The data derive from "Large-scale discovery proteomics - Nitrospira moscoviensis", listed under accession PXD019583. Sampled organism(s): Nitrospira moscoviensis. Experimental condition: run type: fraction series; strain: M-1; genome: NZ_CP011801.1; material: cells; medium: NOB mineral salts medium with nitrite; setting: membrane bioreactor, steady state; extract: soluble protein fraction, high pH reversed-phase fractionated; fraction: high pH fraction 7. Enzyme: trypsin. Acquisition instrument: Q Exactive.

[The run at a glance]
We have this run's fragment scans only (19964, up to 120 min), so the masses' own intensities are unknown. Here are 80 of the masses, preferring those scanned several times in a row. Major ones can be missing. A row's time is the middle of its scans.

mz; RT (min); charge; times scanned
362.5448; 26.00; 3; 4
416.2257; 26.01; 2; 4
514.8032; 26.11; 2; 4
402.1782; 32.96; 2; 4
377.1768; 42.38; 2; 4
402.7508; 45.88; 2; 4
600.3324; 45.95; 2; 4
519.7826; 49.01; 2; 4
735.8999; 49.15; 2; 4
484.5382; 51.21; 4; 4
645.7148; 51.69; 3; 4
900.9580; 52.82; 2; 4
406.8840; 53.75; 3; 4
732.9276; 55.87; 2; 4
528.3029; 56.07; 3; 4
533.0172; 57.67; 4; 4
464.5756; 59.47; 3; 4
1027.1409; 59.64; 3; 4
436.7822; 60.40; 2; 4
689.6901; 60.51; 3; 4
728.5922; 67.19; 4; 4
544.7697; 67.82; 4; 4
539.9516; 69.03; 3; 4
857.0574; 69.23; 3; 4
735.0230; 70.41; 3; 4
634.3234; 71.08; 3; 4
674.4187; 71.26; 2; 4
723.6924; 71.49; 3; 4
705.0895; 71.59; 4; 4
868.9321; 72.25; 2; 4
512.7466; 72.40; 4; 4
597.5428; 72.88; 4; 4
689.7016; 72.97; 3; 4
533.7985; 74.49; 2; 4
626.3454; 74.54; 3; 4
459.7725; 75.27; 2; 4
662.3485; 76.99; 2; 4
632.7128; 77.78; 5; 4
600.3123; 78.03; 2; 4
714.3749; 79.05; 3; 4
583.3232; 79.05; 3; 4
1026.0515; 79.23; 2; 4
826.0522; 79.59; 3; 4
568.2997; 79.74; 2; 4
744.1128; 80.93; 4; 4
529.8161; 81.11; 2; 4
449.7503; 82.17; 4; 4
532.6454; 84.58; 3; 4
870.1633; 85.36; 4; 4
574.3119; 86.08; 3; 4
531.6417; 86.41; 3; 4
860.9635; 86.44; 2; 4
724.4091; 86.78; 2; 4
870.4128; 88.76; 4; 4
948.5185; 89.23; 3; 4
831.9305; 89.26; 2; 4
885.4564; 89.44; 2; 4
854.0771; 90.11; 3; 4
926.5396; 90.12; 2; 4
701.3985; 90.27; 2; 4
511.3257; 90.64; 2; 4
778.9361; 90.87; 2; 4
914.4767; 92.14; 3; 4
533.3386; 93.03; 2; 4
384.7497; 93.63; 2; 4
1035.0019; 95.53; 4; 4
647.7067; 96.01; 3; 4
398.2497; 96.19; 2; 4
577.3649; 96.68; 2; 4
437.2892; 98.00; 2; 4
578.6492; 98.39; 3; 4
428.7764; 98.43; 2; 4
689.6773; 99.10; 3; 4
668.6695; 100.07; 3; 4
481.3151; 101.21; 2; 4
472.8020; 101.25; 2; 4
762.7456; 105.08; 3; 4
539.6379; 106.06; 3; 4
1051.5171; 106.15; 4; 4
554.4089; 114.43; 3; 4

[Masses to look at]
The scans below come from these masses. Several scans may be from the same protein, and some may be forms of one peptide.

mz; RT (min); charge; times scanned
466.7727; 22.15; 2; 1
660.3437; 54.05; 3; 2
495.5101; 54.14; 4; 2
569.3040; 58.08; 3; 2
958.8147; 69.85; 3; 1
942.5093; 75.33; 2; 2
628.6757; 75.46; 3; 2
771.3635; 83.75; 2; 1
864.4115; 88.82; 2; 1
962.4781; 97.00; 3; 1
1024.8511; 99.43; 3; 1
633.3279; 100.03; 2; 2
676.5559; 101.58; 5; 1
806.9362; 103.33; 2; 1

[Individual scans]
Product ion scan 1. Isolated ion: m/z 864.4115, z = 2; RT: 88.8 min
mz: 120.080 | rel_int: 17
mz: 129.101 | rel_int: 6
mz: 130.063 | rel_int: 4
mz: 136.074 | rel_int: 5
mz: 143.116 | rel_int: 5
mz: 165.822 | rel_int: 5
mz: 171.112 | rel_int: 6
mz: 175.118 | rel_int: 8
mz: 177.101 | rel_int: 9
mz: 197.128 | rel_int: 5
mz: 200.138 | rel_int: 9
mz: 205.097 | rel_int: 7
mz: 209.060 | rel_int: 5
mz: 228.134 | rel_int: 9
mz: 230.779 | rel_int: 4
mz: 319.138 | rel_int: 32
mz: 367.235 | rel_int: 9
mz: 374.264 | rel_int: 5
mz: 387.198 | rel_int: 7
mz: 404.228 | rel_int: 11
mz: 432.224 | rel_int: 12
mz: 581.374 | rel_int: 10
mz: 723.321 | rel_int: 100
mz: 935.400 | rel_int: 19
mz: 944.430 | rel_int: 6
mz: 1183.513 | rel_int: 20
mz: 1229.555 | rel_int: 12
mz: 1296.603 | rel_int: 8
Putative peptide: GFNLITFPDPAYC(cam)GR
Match probability: 99%
Assignments: 723.321 y(6)+; 319.138 b(3)+; 1183.513 y(10)+; 935.400 y(8)+; 120.080 immonium F; 432.224 b(4)+; 404.228 a(4)+; 177.101 a(2)+; 200.138 int NL-CO; 228.134 int NL; 175.118 y(1)+; 1296.603 y(11)+; 205.097 b(2)+; 136.074 immonium Y

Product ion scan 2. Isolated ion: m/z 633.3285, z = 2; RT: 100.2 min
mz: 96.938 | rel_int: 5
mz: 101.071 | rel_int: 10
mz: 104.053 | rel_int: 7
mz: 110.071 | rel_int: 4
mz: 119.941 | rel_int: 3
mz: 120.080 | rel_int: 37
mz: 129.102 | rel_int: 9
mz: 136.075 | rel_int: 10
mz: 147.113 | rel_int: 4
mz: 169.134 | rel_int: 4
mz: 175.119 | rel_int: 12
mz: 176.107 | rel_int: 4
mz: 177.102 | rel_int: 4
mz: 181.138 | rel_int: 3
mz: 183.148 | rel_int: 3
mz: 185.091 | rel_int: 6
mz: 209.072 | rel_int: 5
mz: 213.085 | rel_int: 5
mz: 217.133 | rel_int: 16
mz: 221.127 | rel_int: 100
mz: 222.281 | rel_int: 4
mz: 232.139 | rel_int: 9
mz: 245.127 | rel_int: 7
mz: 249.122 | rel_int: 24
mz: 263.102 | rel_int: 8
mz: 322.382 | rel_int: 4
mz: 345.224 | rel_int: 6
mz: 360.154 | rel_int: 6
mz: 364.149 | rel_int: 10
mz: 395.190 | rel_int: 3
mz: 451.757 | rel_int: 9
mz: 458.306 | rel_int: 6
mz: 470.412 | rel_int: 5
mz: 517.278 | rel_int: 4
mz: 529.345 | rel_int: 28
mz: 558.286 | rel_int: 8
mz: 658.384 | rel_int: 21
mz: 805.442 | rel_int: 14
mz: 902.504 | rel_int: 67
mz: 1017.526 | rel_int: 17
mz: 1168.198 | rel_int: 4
Putative peptide: TFDPFEALLGR
Match probability: 99%
Assignments: 221.127 a(2)+; 902.504 y(8)+; 120.080 immonium F; 529.345 y(5)+; 249.122 b(2)+; 658.384 y(6)+; 1017.526 y(9)+; 217.133 int PF-CO; 175.119 y(1)+; 364.149 b(3)+; 451.757 y(8)++; 232.139 y(2)+; 558.286 int PFEAL; 263.102 int FD; 245.127 int PF; 458.306 y(4)+; 345.224 y(3)+; 185.091 int DP-CO; 360.154 int FDP; 213.085 int DP

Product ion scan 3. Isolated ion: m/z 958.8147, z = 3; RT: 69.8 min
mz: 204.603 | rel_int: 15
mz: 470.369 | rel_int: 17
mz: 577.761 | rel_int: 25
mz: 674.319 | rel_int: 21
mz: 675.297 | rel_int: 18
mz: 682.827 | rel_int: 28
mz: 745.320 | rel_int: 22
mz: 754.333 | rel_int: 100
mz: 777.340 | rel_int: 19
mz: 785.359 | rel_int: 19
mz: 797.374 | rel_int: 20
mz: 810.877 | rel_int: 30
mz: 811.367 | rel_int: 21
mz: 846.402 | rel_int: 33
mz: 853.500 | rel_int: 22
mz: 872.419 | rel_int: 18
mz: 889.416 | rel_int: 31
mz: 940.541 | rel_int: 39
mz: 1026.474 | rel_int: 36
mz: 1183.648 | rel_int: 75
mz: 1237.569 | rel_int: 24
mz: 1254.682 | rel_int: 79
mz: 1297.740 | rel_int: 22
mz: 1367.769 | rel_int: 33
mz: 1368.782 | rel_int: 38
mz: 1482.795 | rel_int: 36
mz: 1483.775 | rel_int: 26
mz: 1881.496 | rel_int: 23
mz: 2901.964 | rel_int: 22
Putative peptide: GNDRGELFHQTHDIAGSVSPALHLFR
Match probability: 90%
Assignments: 754.333 b(13)++; 1254.682 y(12)+; 1183.648 y(11)+; 940.541 y(8)+; 1368.782 y(13)+ 13C; 1026.474 b(9)+; 1482.795 y(14)+; 1367.769 y(13)+; 846.402 b(15)++; 889.416 b(8)+; 810.877 b(14)++; 577.761 b(10)++; 1237.569 b(11)-H2O+; 853.500 y(7)+; 745.320 b(13)-H2O++

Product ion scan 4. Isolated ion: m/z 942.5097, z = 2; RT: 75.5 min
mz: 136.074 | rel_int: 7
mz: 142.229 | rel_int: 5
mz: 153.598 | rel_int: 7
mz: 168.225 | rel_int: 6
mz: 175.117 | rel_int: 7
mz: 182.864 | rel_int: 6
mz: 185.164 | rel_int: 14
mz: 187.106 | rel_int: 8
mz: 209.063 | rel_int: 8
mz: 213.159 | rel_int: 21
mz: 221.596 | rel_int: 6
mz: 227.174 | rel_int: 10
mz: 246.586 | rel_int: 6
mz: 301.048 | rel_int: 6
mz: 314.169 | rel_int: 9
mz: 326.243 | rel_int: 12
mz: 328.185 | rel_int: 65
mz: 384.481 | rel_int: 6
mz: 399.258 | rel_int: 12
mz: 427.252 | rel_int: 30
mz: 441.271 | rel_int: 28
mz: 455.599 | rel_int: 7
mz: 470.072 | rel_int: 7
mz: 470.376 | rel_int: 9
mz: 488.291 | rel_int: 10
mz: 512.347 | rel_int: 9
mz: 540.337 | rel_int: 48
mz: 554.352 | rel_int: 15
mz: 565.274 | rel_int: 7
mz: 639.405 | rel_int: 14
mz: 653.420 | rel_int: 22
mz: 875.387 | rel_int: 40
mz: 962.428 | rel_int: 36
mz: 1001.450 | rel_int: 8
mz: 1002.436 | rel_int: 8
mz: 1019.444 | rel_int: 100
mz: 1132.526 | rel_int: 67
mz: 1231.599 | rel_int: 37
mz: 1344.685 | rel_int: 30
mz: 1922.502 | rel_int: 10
Putative peptide: LVDVILVIGSPNSSNSNR
Match probability: 99%
Assignments: 1019.444 y(10)+; 1132.526 y(11)+; 328.185 b(3)+; 540.337 b(5)+; 875.387 y(8)+; 1231.599 y(12)+; 962.428 y(9)+; 1344.685 y(13)+; 427.252 b(4)+; 441.271 int DVIL; 653.420 b(6)+; 213.159 b(2)+; 185.164 a(2)+; 326.243 int VIL; 399.258 a(4)+; 227.174 int IL; 314.169 int VDV; 175.117 y(1)+

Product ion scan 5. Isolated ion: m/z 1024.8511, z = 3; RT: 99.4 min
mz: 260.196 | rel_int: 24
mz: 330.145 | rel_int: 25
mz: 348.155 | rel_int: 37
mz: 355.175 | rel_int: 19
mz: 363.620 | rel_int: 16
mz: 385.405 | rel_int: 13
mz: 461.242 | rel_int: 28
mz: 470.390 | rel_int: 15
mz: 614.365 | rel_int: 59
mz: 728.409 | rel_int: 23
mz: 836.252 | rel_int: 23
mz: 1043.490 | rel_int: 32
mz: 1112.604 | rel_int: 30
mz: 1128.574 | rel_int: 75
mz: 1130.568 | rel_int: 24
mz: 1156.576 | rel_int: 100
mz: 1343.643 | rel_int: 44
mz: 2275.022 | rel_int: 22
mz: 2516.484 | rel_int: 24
Putative peptide: LRELGEQC(cam)GIPSYLIDSANDINPAWLK
Match probability: 60%
Alternatives: something unlisted (40%)
Assignments: 1156.576 b(10)+; 1128.574 a(10)+; 614.365 y(5)+; 348.155 int PSY; 1043.490 b(9)+; 461.242 int IPSY; 330.145 int PSY-H2O; 260.196 y(2)+; 728.409 y(6)+; 355.175 int PAW

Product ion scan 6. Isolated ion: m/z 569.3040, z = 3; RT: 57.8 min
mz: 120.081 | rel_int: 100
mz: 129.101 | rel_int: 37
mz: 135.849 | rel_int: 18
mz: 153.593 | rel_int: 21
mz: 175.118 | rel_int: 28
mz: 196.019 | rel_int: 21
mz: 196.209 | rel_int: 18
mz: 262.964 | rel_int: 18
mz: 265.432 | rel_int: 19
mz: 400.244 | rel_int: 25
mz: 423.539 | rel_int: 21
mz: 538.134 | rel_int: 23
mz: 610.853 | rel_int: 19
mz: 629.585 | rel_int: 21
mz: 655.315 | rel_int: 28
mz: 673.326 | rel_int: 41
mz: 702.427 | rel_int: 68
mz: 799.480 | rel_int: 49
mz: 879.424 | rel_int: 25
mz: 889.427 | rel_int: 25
Putative peptide: RTAQESFSPPAFIVR
Match probability: 90%
Assignments: 120.081 immonium F; 702.427 y(6)+; 799.480 y(7)+; 673.326 b(6)+; 655.315 b(6)-H2O+; 175.118 y(1)+; 400.244 y(7)++

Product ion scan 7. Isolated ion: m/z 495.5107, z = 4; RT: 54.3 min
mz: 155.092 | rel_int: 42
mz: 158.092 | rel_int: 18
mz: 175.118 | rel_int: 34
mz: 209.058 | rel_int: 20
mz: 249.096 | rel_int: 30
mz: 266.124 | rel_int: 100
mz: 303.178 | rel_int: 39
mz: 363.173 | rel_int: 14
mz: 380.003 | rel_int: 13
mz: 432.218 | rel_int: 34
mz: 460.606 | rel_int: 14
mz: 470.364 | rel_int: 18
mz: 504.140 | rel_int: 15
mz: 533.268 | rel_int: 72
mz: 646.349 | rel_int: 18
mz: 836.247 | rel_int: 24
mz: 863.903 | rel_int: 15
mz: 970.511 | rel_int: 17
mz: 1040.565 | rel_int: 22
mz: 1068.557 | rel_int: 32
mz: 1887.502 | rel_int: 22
Putative peptide: HQPPFTSRPWVLTEAGR
Match probability: 90%
Assignments: 266.124 b(2)+; 533.268 y(5)+; 303.178 y(3)+; 175.118 y(1)+; 432.218 y(4)+; 249.096 b(2)-NH3+; 158.092 y(1)-NH3+; 646.349 y(6)+; 363.173 b(3)+

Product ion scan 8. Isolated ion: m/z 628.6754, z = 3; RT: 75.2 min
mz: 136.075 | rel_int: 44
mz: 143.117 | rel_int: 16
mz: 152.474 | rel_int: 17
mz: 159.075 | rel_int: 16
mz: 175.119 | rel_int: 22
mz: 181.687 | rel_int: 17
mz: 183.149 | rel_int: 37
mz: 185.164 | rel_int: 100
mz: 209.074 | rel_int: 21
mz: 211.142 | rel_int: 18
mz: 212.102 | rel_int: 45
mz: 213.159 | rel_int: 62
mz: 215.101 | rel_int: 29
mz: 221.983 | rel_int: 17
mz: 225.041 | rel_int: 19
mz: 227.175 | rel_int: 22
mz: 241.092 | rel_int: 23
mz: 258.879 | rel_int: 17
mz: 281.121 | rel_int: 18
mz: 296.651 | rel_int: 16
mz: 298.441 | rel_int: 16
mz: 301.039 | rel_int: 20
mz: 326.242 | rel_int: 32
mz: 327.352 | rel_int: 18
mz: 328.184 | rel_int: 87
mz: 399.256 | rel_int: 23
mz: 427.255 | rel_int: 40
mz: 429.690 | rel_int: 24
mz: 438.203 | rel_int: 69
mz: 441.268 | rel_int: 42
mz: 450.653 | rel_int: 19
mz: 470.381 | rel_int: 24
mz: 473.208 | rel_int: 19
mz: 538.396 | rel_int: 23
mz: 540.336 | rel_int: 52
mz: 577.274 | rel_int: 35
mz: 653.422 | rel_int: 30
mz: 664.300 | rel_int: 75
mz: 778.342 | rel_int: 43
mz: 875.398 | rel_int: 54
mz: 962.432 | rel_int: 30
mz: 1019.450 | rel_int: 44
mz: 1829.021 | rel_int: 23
The same neutral mass as scan 4, at another charge and at about the same time. Recurring here: scan 4's b(3)+, b(4)+, b(5)+, b(6)+, y(1)+, y(8)+, y(9)+ and y(10)+.
Putative peptide: LVDVILVIGSPNSSNSNR
Match probability: 99%
Assignments: 185.164 a(2)+; 328.184 b(3)+; 664.300 y(6)+; 438.203 y(8)++; 213.159 b(2)+; 875.398 y(8)+; 540.336 b(5)+; 212.102 int PN; 1019.450 y(10)+; 778.342 y(7)+; 441.268 int DVIL; 427.255 b(4)+; 577.274 y(5)+; 326.242 int VIL; 653.422 b(6)+; 962.432 y(9)+; 215.101 int VD; 429.690 y(8)-NH3++; 175.119 y(1)+; 227.175 int IL; 473.208 y(4)-NH3+

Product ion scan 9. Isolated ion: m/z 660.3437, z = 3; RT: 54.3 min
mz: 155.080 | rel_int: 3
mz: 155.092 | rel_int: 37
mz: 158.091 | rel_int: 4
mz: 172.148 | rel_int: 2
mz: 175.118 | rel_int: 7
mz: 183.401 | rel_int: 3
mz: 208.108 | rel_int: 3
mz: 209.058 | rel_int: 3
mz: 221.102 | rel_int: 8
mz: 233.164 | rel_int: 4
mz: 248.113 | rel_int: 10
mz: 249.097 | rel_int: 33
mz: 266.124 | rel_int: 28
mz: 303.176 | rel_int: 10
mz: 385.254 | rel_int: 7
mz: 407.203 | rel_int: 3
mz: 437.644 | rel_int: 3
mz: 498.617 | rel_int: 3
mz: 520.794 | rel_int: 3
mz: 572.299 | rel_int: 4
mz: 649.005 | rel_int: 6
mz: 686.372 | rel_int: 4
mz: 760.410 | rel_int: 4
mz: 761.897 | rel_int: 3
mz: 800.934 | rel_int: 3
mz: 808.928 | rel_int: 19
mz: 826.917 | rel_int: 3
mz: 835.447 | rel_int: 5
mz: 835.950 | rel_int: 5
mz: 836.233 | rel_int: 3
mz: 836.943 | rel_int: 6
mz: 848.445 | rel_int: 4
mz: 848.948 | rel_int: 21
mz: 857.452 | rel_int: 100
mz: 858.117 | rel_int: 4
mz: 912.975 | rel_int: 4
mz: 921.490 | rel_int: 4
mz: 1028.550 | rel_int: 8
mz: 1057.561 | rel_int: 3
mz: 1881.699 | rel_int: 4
The same neutral mass as scan 7, in a different charge state and at about the same time. The peaks in common include scan 7's b(2)+, y(1)+ and y(3)+.
Putative peptide: HQPPFTSRPWVLTEAGR
Match probability: 90%
Assignments: 857.452 y(15)++; 249.097 b(2)-NH3+; 266.124 b(2)+; 848.948 y(15)-NH3++; 808.928 y(14)++; 248.113 b(2)-H2O+; 303.176 y(3)+; 1028.550 y(9)+; 175.118 y(1)+; 848.445 y(15)-H2O++; 912.975 y(16)-NH3++; 760.410 y(13)++; 158.091 y(1)-NH3+; 921.490 y(16)++

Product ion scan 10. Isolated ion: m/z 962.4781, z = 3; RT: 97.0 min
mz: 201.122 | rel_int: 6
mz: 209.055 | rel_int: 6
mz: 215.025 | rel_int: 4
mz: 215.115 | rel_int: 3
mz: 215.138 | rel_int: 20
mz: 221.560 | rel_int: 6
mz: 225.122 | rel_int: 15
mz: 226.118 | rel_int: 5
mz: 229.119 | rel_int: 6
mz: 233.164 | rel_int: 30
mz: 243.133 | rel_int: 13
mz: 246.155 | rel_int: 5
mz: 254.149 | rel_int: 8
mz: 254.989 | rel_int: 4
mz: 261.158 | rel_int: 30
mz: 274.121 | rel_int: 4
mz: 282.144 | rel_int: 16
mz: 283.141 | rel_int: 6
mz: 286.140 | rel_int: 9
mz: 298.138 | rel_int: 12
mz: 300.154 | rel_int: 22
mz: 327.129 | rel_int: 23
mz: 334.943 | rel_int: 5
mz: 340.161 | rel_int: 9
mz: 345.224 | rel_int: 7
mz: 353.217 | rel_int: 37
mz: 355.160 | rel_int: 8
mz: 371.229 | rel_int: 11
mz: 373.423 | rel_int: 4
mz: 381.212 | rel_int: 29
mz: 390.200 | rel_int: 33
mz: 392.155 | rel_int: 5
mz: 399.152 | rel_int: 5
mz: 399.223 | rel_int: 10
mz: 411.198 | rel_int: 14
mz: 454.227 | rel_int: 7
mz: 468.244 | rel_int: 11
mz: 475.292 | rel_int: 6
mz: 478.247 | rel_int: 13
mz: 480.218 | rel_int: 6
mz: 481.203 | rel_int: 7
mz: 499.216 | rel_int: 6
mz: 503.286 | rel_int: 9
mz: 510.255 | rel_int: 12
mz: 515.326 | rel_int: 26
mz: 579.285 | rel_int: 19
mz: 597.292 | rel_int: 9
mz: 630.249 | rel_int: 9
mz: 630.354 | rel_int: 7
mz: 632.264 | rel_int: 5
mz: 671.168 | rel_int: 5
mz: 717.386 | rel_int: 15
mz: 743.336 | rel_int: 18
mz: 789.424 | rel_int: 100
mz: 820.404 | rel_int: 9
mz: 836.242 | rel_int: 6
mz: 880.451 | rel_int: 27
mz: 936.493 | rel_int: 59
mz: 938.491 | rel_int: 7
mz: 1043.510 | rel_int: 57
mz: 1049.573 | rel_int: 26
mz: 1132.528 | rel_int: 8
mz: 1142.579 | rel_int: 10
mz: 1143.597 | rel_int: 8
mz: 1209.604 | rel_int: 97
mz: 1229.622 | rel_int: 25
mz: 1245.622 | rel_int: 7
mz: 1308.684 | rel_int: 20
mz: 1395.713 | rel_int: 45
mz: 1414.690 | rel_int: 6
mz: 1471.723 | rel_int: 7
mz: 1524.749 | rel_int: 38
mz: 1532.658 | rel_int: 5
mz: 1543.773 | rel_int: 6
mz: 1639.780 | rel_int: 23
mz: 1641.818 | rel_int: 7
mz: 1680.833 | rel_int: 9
Putative peptide: FIEIPGGDTAMLPAGGGASVYYSDAVVAR as its M+1 isotope
Match probability: 90%
Assignments: 1043.510 y(9)+; 1524.749 y(16)-H2O+; 390.200 b(3)+; 233.164 a(2)+; 261.158 b(2)+; 880.451 y(8)+; 515.326 y(5)+; 1229.622 y(11)+; 1639.780 y(17)+; 327.129 int PGGD; 717.386 y(7)+; 411.198 int PAGGGA; 1142.579 y(10)+; 503.286 b(4)+; 820.404 y(17)++; 340.161 int PAGGG; 286.140 int DAV; 1132.528 b(11)+; 1471.723 y(15)+; 630.354 y(6)+; 1245.622 b(12)+; 345.224 y(3)+; 499.216 int PGGDTA; 1414.690 y(14)+; 283.141 int PAGG; 475.292 a(4)+; 226.118 int PAG; 246.155 y(2)+
Probable second peptide in the scan: EIGVESVC(cam)LFPLTTAMR, charge 2, m/z 961.98; its peaks: 243.133 b(2)+; 300.154 b(3)+; 399.223 b(4)+; 789.424 y(7)+; 936.493 y(8)+; 1049.573 y(9)+; 1209.604 y(10)+; 1395.713 y(12)+; 1680.833 y(15)+

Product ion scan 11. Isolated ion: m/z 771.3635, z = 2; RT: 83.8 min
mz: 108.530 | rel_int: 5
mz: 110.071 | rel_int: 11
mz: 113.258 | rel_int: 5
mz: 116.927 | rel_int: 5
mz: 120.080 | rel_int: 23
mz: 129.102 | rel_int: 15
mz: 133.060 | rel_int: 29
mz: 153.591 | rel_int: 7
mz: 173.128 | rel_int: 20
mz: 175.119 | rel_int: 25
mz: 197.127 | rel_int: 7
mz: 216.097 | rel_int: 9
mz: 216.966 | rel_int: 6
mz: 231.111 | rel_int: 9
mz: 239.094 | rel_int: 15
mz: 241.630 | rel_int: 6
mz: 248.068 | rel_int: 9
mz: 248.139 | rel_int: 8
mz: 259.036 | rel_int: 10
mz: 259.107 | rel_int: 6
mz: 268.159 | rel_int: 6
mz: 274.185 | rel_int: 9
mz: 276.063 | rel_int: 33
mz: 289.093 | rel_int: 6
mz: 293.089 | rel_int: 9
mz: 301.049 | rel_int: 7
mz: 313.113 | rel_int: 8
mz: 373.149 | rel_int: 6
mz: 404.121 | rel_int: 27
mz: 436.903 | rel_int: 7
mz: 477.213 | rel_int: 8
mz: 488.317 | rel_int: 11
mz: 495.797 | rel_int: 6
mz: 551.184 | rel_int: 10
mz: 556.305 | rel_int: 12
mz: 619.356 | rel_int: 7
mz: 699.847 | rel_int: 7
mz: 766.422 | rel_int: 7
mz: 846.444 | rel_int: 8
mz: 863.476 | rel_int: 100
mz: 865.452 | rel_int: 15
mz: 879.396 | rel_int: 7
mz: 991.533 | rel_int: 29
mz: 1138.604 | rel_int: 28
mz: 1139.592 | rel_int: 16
Putative peptide: DC(cam)QFQPFMTIVR
Match probability: 99%
Assignments: 863.476 y(7)+; 276.063 b(2)+; 991.533 y(8)+; 1138.604 y(9)+; 404.121 b(3)+; 175.119 y(1)+; 120.080 immonium F; 488.317 y(4)+; 551.184 b(4)+; 248.068 a(2)+; 274.185 y(2)+; 477.213 int PFMT; 846.444 y(7)-NH3+; 619.356 y(5)+; 766.422 y(6)+; 289.093 int C(cam)Q

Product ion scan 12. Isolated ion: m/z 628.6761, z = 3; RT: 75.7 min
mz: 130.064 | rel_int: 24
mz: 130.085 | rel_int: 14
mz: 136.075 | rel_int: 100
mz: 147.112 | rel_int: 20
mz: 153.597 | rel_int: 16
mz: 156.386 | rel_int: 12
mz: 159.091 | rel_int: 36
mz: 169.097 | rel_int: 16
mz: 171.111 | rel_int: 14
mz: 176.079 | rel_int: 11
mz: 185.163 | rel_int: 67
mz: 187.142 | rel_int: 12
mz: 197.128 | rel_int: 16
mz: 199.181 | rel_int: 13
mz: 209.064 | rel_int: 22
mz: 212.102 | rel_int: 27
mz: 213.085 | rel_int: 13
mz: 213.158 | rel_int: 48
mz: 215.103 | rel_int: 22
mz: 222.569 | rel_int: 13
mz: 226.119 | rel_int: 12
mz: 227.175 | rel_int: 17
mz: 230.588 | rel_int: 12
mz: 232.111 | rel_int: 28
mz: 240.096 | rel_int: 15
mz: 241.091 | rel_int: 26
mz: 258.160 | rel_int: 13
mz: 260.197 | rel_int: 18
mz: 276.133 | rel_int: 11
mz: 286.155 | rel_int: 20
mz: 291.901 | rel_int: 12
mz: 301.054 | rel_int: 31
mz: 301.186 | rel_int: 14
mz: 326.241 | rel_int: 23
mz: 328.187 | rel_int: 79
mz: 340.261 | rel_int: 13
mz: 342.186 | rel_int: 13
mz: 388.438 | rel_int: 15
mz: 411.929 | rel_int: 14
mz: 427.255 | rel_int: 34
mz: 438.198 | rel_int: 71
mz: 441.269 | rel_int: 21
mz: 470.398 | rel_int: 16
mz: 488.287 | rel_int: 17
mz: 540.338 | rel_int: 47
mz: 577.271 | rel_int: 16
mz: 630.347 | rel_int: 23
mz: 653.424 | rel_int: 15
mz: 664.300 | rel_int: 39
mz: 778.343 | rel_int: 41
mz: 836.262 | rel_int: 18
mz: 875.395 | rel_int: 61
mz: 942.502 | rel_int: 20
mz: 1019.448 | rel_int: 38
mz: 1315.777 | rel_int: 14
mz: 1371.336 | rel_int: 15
The same neutral mass as scan 4, in a different charge state and at about the same time. Shared peaks include that scan's b(2)+, b(3)+, b(4)+, b(5)+, b(6)+, y(8)+ and y(10)+.
Putative peptide: LVDVILVIGSPNSSNSNR
Match probability: 99%
Assignments: 328.187 b(3)+; 438.198 y(8)++; 185.163 a(2)+; 875.395 y(8)+; 213.158 b(2)+; 540.338 b(5)+; 778.343 y(7)+; 664.300 y(6)+; 1019.448 y(10)+; 427.255 b(4)+; 326.241 int VIL; 441.269 int DVIL; 577.271 y(5)+; 653.424 b(6)+

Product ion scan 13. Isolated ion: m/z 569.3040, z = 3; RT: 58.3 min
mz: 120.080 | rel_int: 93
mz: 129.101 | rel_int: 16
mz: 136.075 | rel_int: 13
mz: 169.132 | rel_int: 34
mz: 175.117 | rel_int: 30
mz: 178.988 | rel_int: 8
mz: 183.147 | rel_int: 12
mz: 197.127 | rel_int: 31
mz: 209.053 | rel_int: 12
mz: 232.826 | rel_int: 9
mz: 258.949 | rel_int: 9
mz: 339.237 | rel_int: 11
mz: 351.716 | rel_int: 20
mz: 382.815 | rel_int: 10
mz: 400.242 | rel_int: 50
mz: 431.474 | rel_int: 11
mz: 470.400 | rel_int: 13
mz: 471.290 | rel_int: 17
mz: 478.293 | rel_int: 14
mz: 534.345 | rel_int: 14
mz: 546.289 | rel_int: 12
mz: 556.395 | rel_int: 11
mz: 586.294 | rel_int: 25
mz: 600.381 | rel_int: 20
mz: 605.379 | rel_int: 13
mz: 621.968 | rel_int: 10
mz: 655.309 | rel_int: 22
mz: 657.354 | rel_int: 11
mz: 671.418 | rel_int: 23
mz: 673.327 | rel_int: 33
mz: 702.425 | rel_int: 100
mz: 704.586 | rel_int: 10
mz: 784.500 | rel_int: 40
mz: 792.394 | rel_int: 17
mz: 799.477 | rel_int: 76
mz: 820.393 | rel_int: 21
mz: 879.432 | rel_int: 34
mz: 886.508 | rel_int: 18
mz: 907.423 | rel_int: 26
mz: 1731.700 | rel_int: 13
Same precursor as scan 6 and at about the same time. The peaks in common include scan 6's b(6)+, y(1)+, y(6)+, y(7)+ and y(7)++.
Putative peptide: RTAQESFSPPAFIVR
Match probability: 99%
Assignments: 702.425 y(6)+; 120.080 immonium F; 799.477 y(7)+; 400.242 y(7)++; 879.432 a(8)+; 673.327 b(6)+; 175.117 y(1)+; 907.423 b(8)+; 586.294 b(5)+; 655.309 b(6)-H2O+; 820.393 b(7)+; 351.716 y(6)++; 886.508 y(8)+; 792.394 a(7)+; 534.345 y(4)+; 605.379 y(5)+

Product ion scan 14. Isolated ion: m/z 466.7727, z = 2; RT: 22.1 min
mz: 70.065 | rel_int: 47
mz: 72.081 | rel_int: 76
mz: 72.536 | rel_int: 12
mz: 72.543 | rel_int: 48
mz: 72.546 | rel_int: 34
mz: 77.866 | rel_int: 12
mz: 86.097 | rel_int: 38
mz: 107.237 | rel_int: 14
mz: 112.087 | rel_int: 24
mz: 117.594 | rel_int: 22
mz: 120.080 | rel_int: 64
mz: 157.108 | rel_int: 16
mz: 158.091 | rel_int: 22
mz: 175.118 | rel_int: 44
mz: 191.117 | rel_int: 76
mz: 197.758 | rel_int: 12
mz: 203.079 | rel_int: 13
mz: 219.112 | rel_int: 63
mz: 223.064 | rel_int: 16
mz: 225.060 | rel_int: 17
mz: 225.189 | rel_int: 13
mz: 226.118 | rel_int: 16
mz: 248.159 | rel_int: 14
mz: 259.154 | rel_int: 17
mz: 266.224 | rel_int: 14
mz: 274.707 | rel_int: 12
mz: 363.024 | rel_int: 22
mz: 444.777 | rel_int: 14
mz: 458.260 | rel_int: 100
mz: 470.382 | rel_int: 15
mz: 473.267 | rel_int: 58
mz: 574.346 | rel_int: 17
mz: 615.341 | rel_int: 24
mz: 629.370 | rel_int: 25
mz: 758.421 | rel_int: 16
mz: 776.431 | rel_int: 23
Putative peptide: RFGGAIVGR
Match probability: 90%
Assignments: 458.260 p-NH3++; 72.081 immonium V; 120.080 immonium F; 175.118 y(1)+; 86.097 immonium L/I; 629.370 y(7)+; 112.087 immonium R-NH3; 776.431 y(8)+; 158.091 y(1)-NH3+; 758.421 b(8)+; 157.108 y(1)-H2O+

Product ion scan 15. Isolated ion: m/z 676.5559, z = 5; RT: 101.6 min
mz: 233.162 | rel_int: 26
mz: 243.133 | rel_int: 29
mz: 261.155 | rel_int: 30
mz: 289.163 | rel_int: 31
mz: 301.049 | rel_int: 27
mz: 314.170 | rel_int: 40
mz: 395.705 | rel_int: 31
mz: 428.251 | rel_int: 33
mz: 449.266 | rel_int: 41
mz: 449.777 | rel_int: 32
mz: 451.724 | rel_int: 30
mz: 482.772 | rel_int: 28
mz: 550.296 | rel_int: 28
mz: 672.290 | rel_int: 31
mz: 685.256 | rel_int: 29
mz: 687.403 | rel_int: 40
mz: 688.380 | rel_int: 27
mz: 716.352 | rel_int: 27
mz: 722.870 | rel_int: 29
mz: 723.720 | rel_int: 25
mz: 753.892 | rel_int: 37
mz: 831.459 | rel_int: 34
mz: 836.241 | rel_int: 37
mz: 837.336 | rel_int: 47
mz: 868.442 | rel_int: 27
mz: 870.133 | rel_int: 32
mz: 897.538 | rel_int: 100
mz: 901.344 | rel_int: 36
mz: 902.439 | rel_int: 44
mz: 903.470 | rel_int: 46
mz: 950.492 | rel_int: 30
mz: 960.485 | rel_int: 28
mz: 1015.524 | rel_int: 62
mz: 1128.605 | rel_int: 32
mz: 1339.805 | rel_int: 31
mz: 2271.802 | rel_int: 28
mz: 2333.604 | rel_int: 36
Putative peptide: no reliable match

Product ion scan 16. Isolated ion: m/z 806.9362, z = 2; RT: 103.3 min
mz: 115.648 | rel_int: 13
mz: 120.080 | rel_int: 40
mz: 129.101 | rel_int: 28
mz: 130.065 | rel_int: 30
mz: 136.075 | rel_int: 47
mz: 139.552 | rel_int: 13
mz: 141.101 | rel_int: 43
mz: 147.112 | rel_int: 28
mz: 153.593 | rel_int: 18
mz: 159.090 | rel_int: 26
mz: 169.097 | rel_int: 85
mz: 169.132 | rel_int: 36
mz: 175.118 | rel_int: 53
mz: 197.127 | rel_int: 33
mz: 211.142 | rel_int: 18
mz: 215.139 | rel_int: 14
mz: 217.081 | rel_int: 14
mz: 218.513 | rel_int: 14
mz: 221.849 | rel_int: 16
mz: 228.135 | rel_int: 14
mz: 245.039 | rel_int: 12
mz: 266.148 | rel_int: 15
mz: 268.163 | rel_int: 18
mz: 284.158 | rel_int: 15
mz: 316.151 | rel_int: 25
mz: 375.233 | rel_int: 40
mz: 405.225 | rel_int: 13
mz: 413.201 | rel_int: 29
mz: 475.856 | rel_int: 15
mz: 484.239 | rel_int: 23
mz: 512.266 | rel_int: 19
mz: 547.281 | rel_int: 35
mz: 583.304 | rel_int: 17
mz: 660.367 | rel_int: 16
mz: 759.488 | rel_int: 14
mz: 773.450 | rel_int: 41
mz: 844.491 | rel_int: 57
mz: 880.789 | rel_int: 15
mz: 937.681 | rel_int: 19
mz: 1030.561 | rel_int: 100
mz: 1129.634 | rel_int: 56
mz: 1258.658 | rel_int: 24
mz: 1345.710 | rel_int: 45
Putative peptide: APVSEVWALIGDLSR
Match probability: 99%
Assignments: 1030.561 y(9)+; 169.097 b(2)+; 844.491 y(8)+; 1129.634 y(10)+; 175.118 y(1)+; 1345.710 y(12)+; 141.101 a(2)+; 773.450 y(7)+; 375.233 y(3)+; 169.132 int PV-CO; 547.281 y(5)+; 197.127 int PV; 413.201 int PVSE; 159.090 immonium W; 316.151 int VSE; 1258.658 y(11)+; 484.239 b(5)+; 512.266 int PVSEV; 268.163 b(3)+; 583.304 b(6)+; 660.367 y(6)+; 284.158 int PVS; 266.148 int PVS-H2O; 217.081 int SE

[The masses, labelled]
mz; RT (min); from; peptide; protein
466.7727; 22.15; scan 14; RFGGAIVGR; Coenzyme Q-binding protein COQ10 START domain-containing protein (A0A0K2GHU2)
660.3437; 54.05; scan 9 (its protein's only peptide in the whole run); HQPPFTSRPWVLTEAGR; Pressure-regulated protein (A0A0K2GA32) (rests on one peptide)
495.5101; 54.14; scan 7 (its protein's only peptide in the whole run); HQPPFTSRPWVLTEAGR; Pressure-regulated protein (A0A0K2GA32) (rests on one peptide)
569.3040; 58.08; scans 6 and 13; RTAQESFSPPAFIVR; Dyp-type peroxidase (A0A0K2G6G9)
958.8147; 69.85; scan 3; GNDRGELFHQTHDIAGSVSPALHLFR; Dyp-type peroxidase (A0A0K2G6G9)
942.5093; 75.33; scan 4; LVDVILVIGSPNSSNSNR; ispH
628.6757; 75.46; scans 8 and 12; LVDVILVIGSPNSSNSNR; ispH
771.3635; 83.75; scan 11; DC(cam)QFQPFMTIVR; Uncharacterized protein (A0A0K2GGG6)
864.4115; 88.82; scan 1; GFNLITFPDPAYC(cam)GR; Uncharacterized protein (A0A0K2GGG6)
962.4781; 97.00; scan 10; FIEIPGGDTAMLPAGGGASVYYSDAVVAR as its M+1 isotope; aclB
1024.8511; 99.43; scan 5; LRELGEQC(cam)GIPSYLIDSANDINPAWLK (uncertain); ispH, if the peptide is right
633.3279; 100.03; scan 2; TFDPFEALLGR; Dyp-type peroxidase (A0A0K2G6G9)
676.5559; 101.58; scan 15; unlabelled; -
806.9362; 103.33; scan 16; APVSEVWALIGDLSR; Coenzyme Q-binding protein COQ10 START domain-containing protein (A0A0K2GHU2)

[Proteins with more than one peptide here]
- Scans 1 and 11: 2 peptides of Uncharacterized protein (NITMOv2_3658, A0A0K2GGG6). These scans cover residues 58-72 and 120-131 of its 312 residues.
- Scans 2, 3, 6 and 13: 3 peptides of Dyp-type peroxidase (NITMOv2_0083, A0A0K2G6G9). These scans cover residues 90-115, 207-221 and 242-252 of its 294 residues.
- Scans 14 and 16: 2 peptides of Coenzyme Q-binding protein COQ10 START domain-containing protein (NITMOv2_4138, A0A0K2GHU2). These scans cover residues 71-85 and 200-208 of its 212 residues.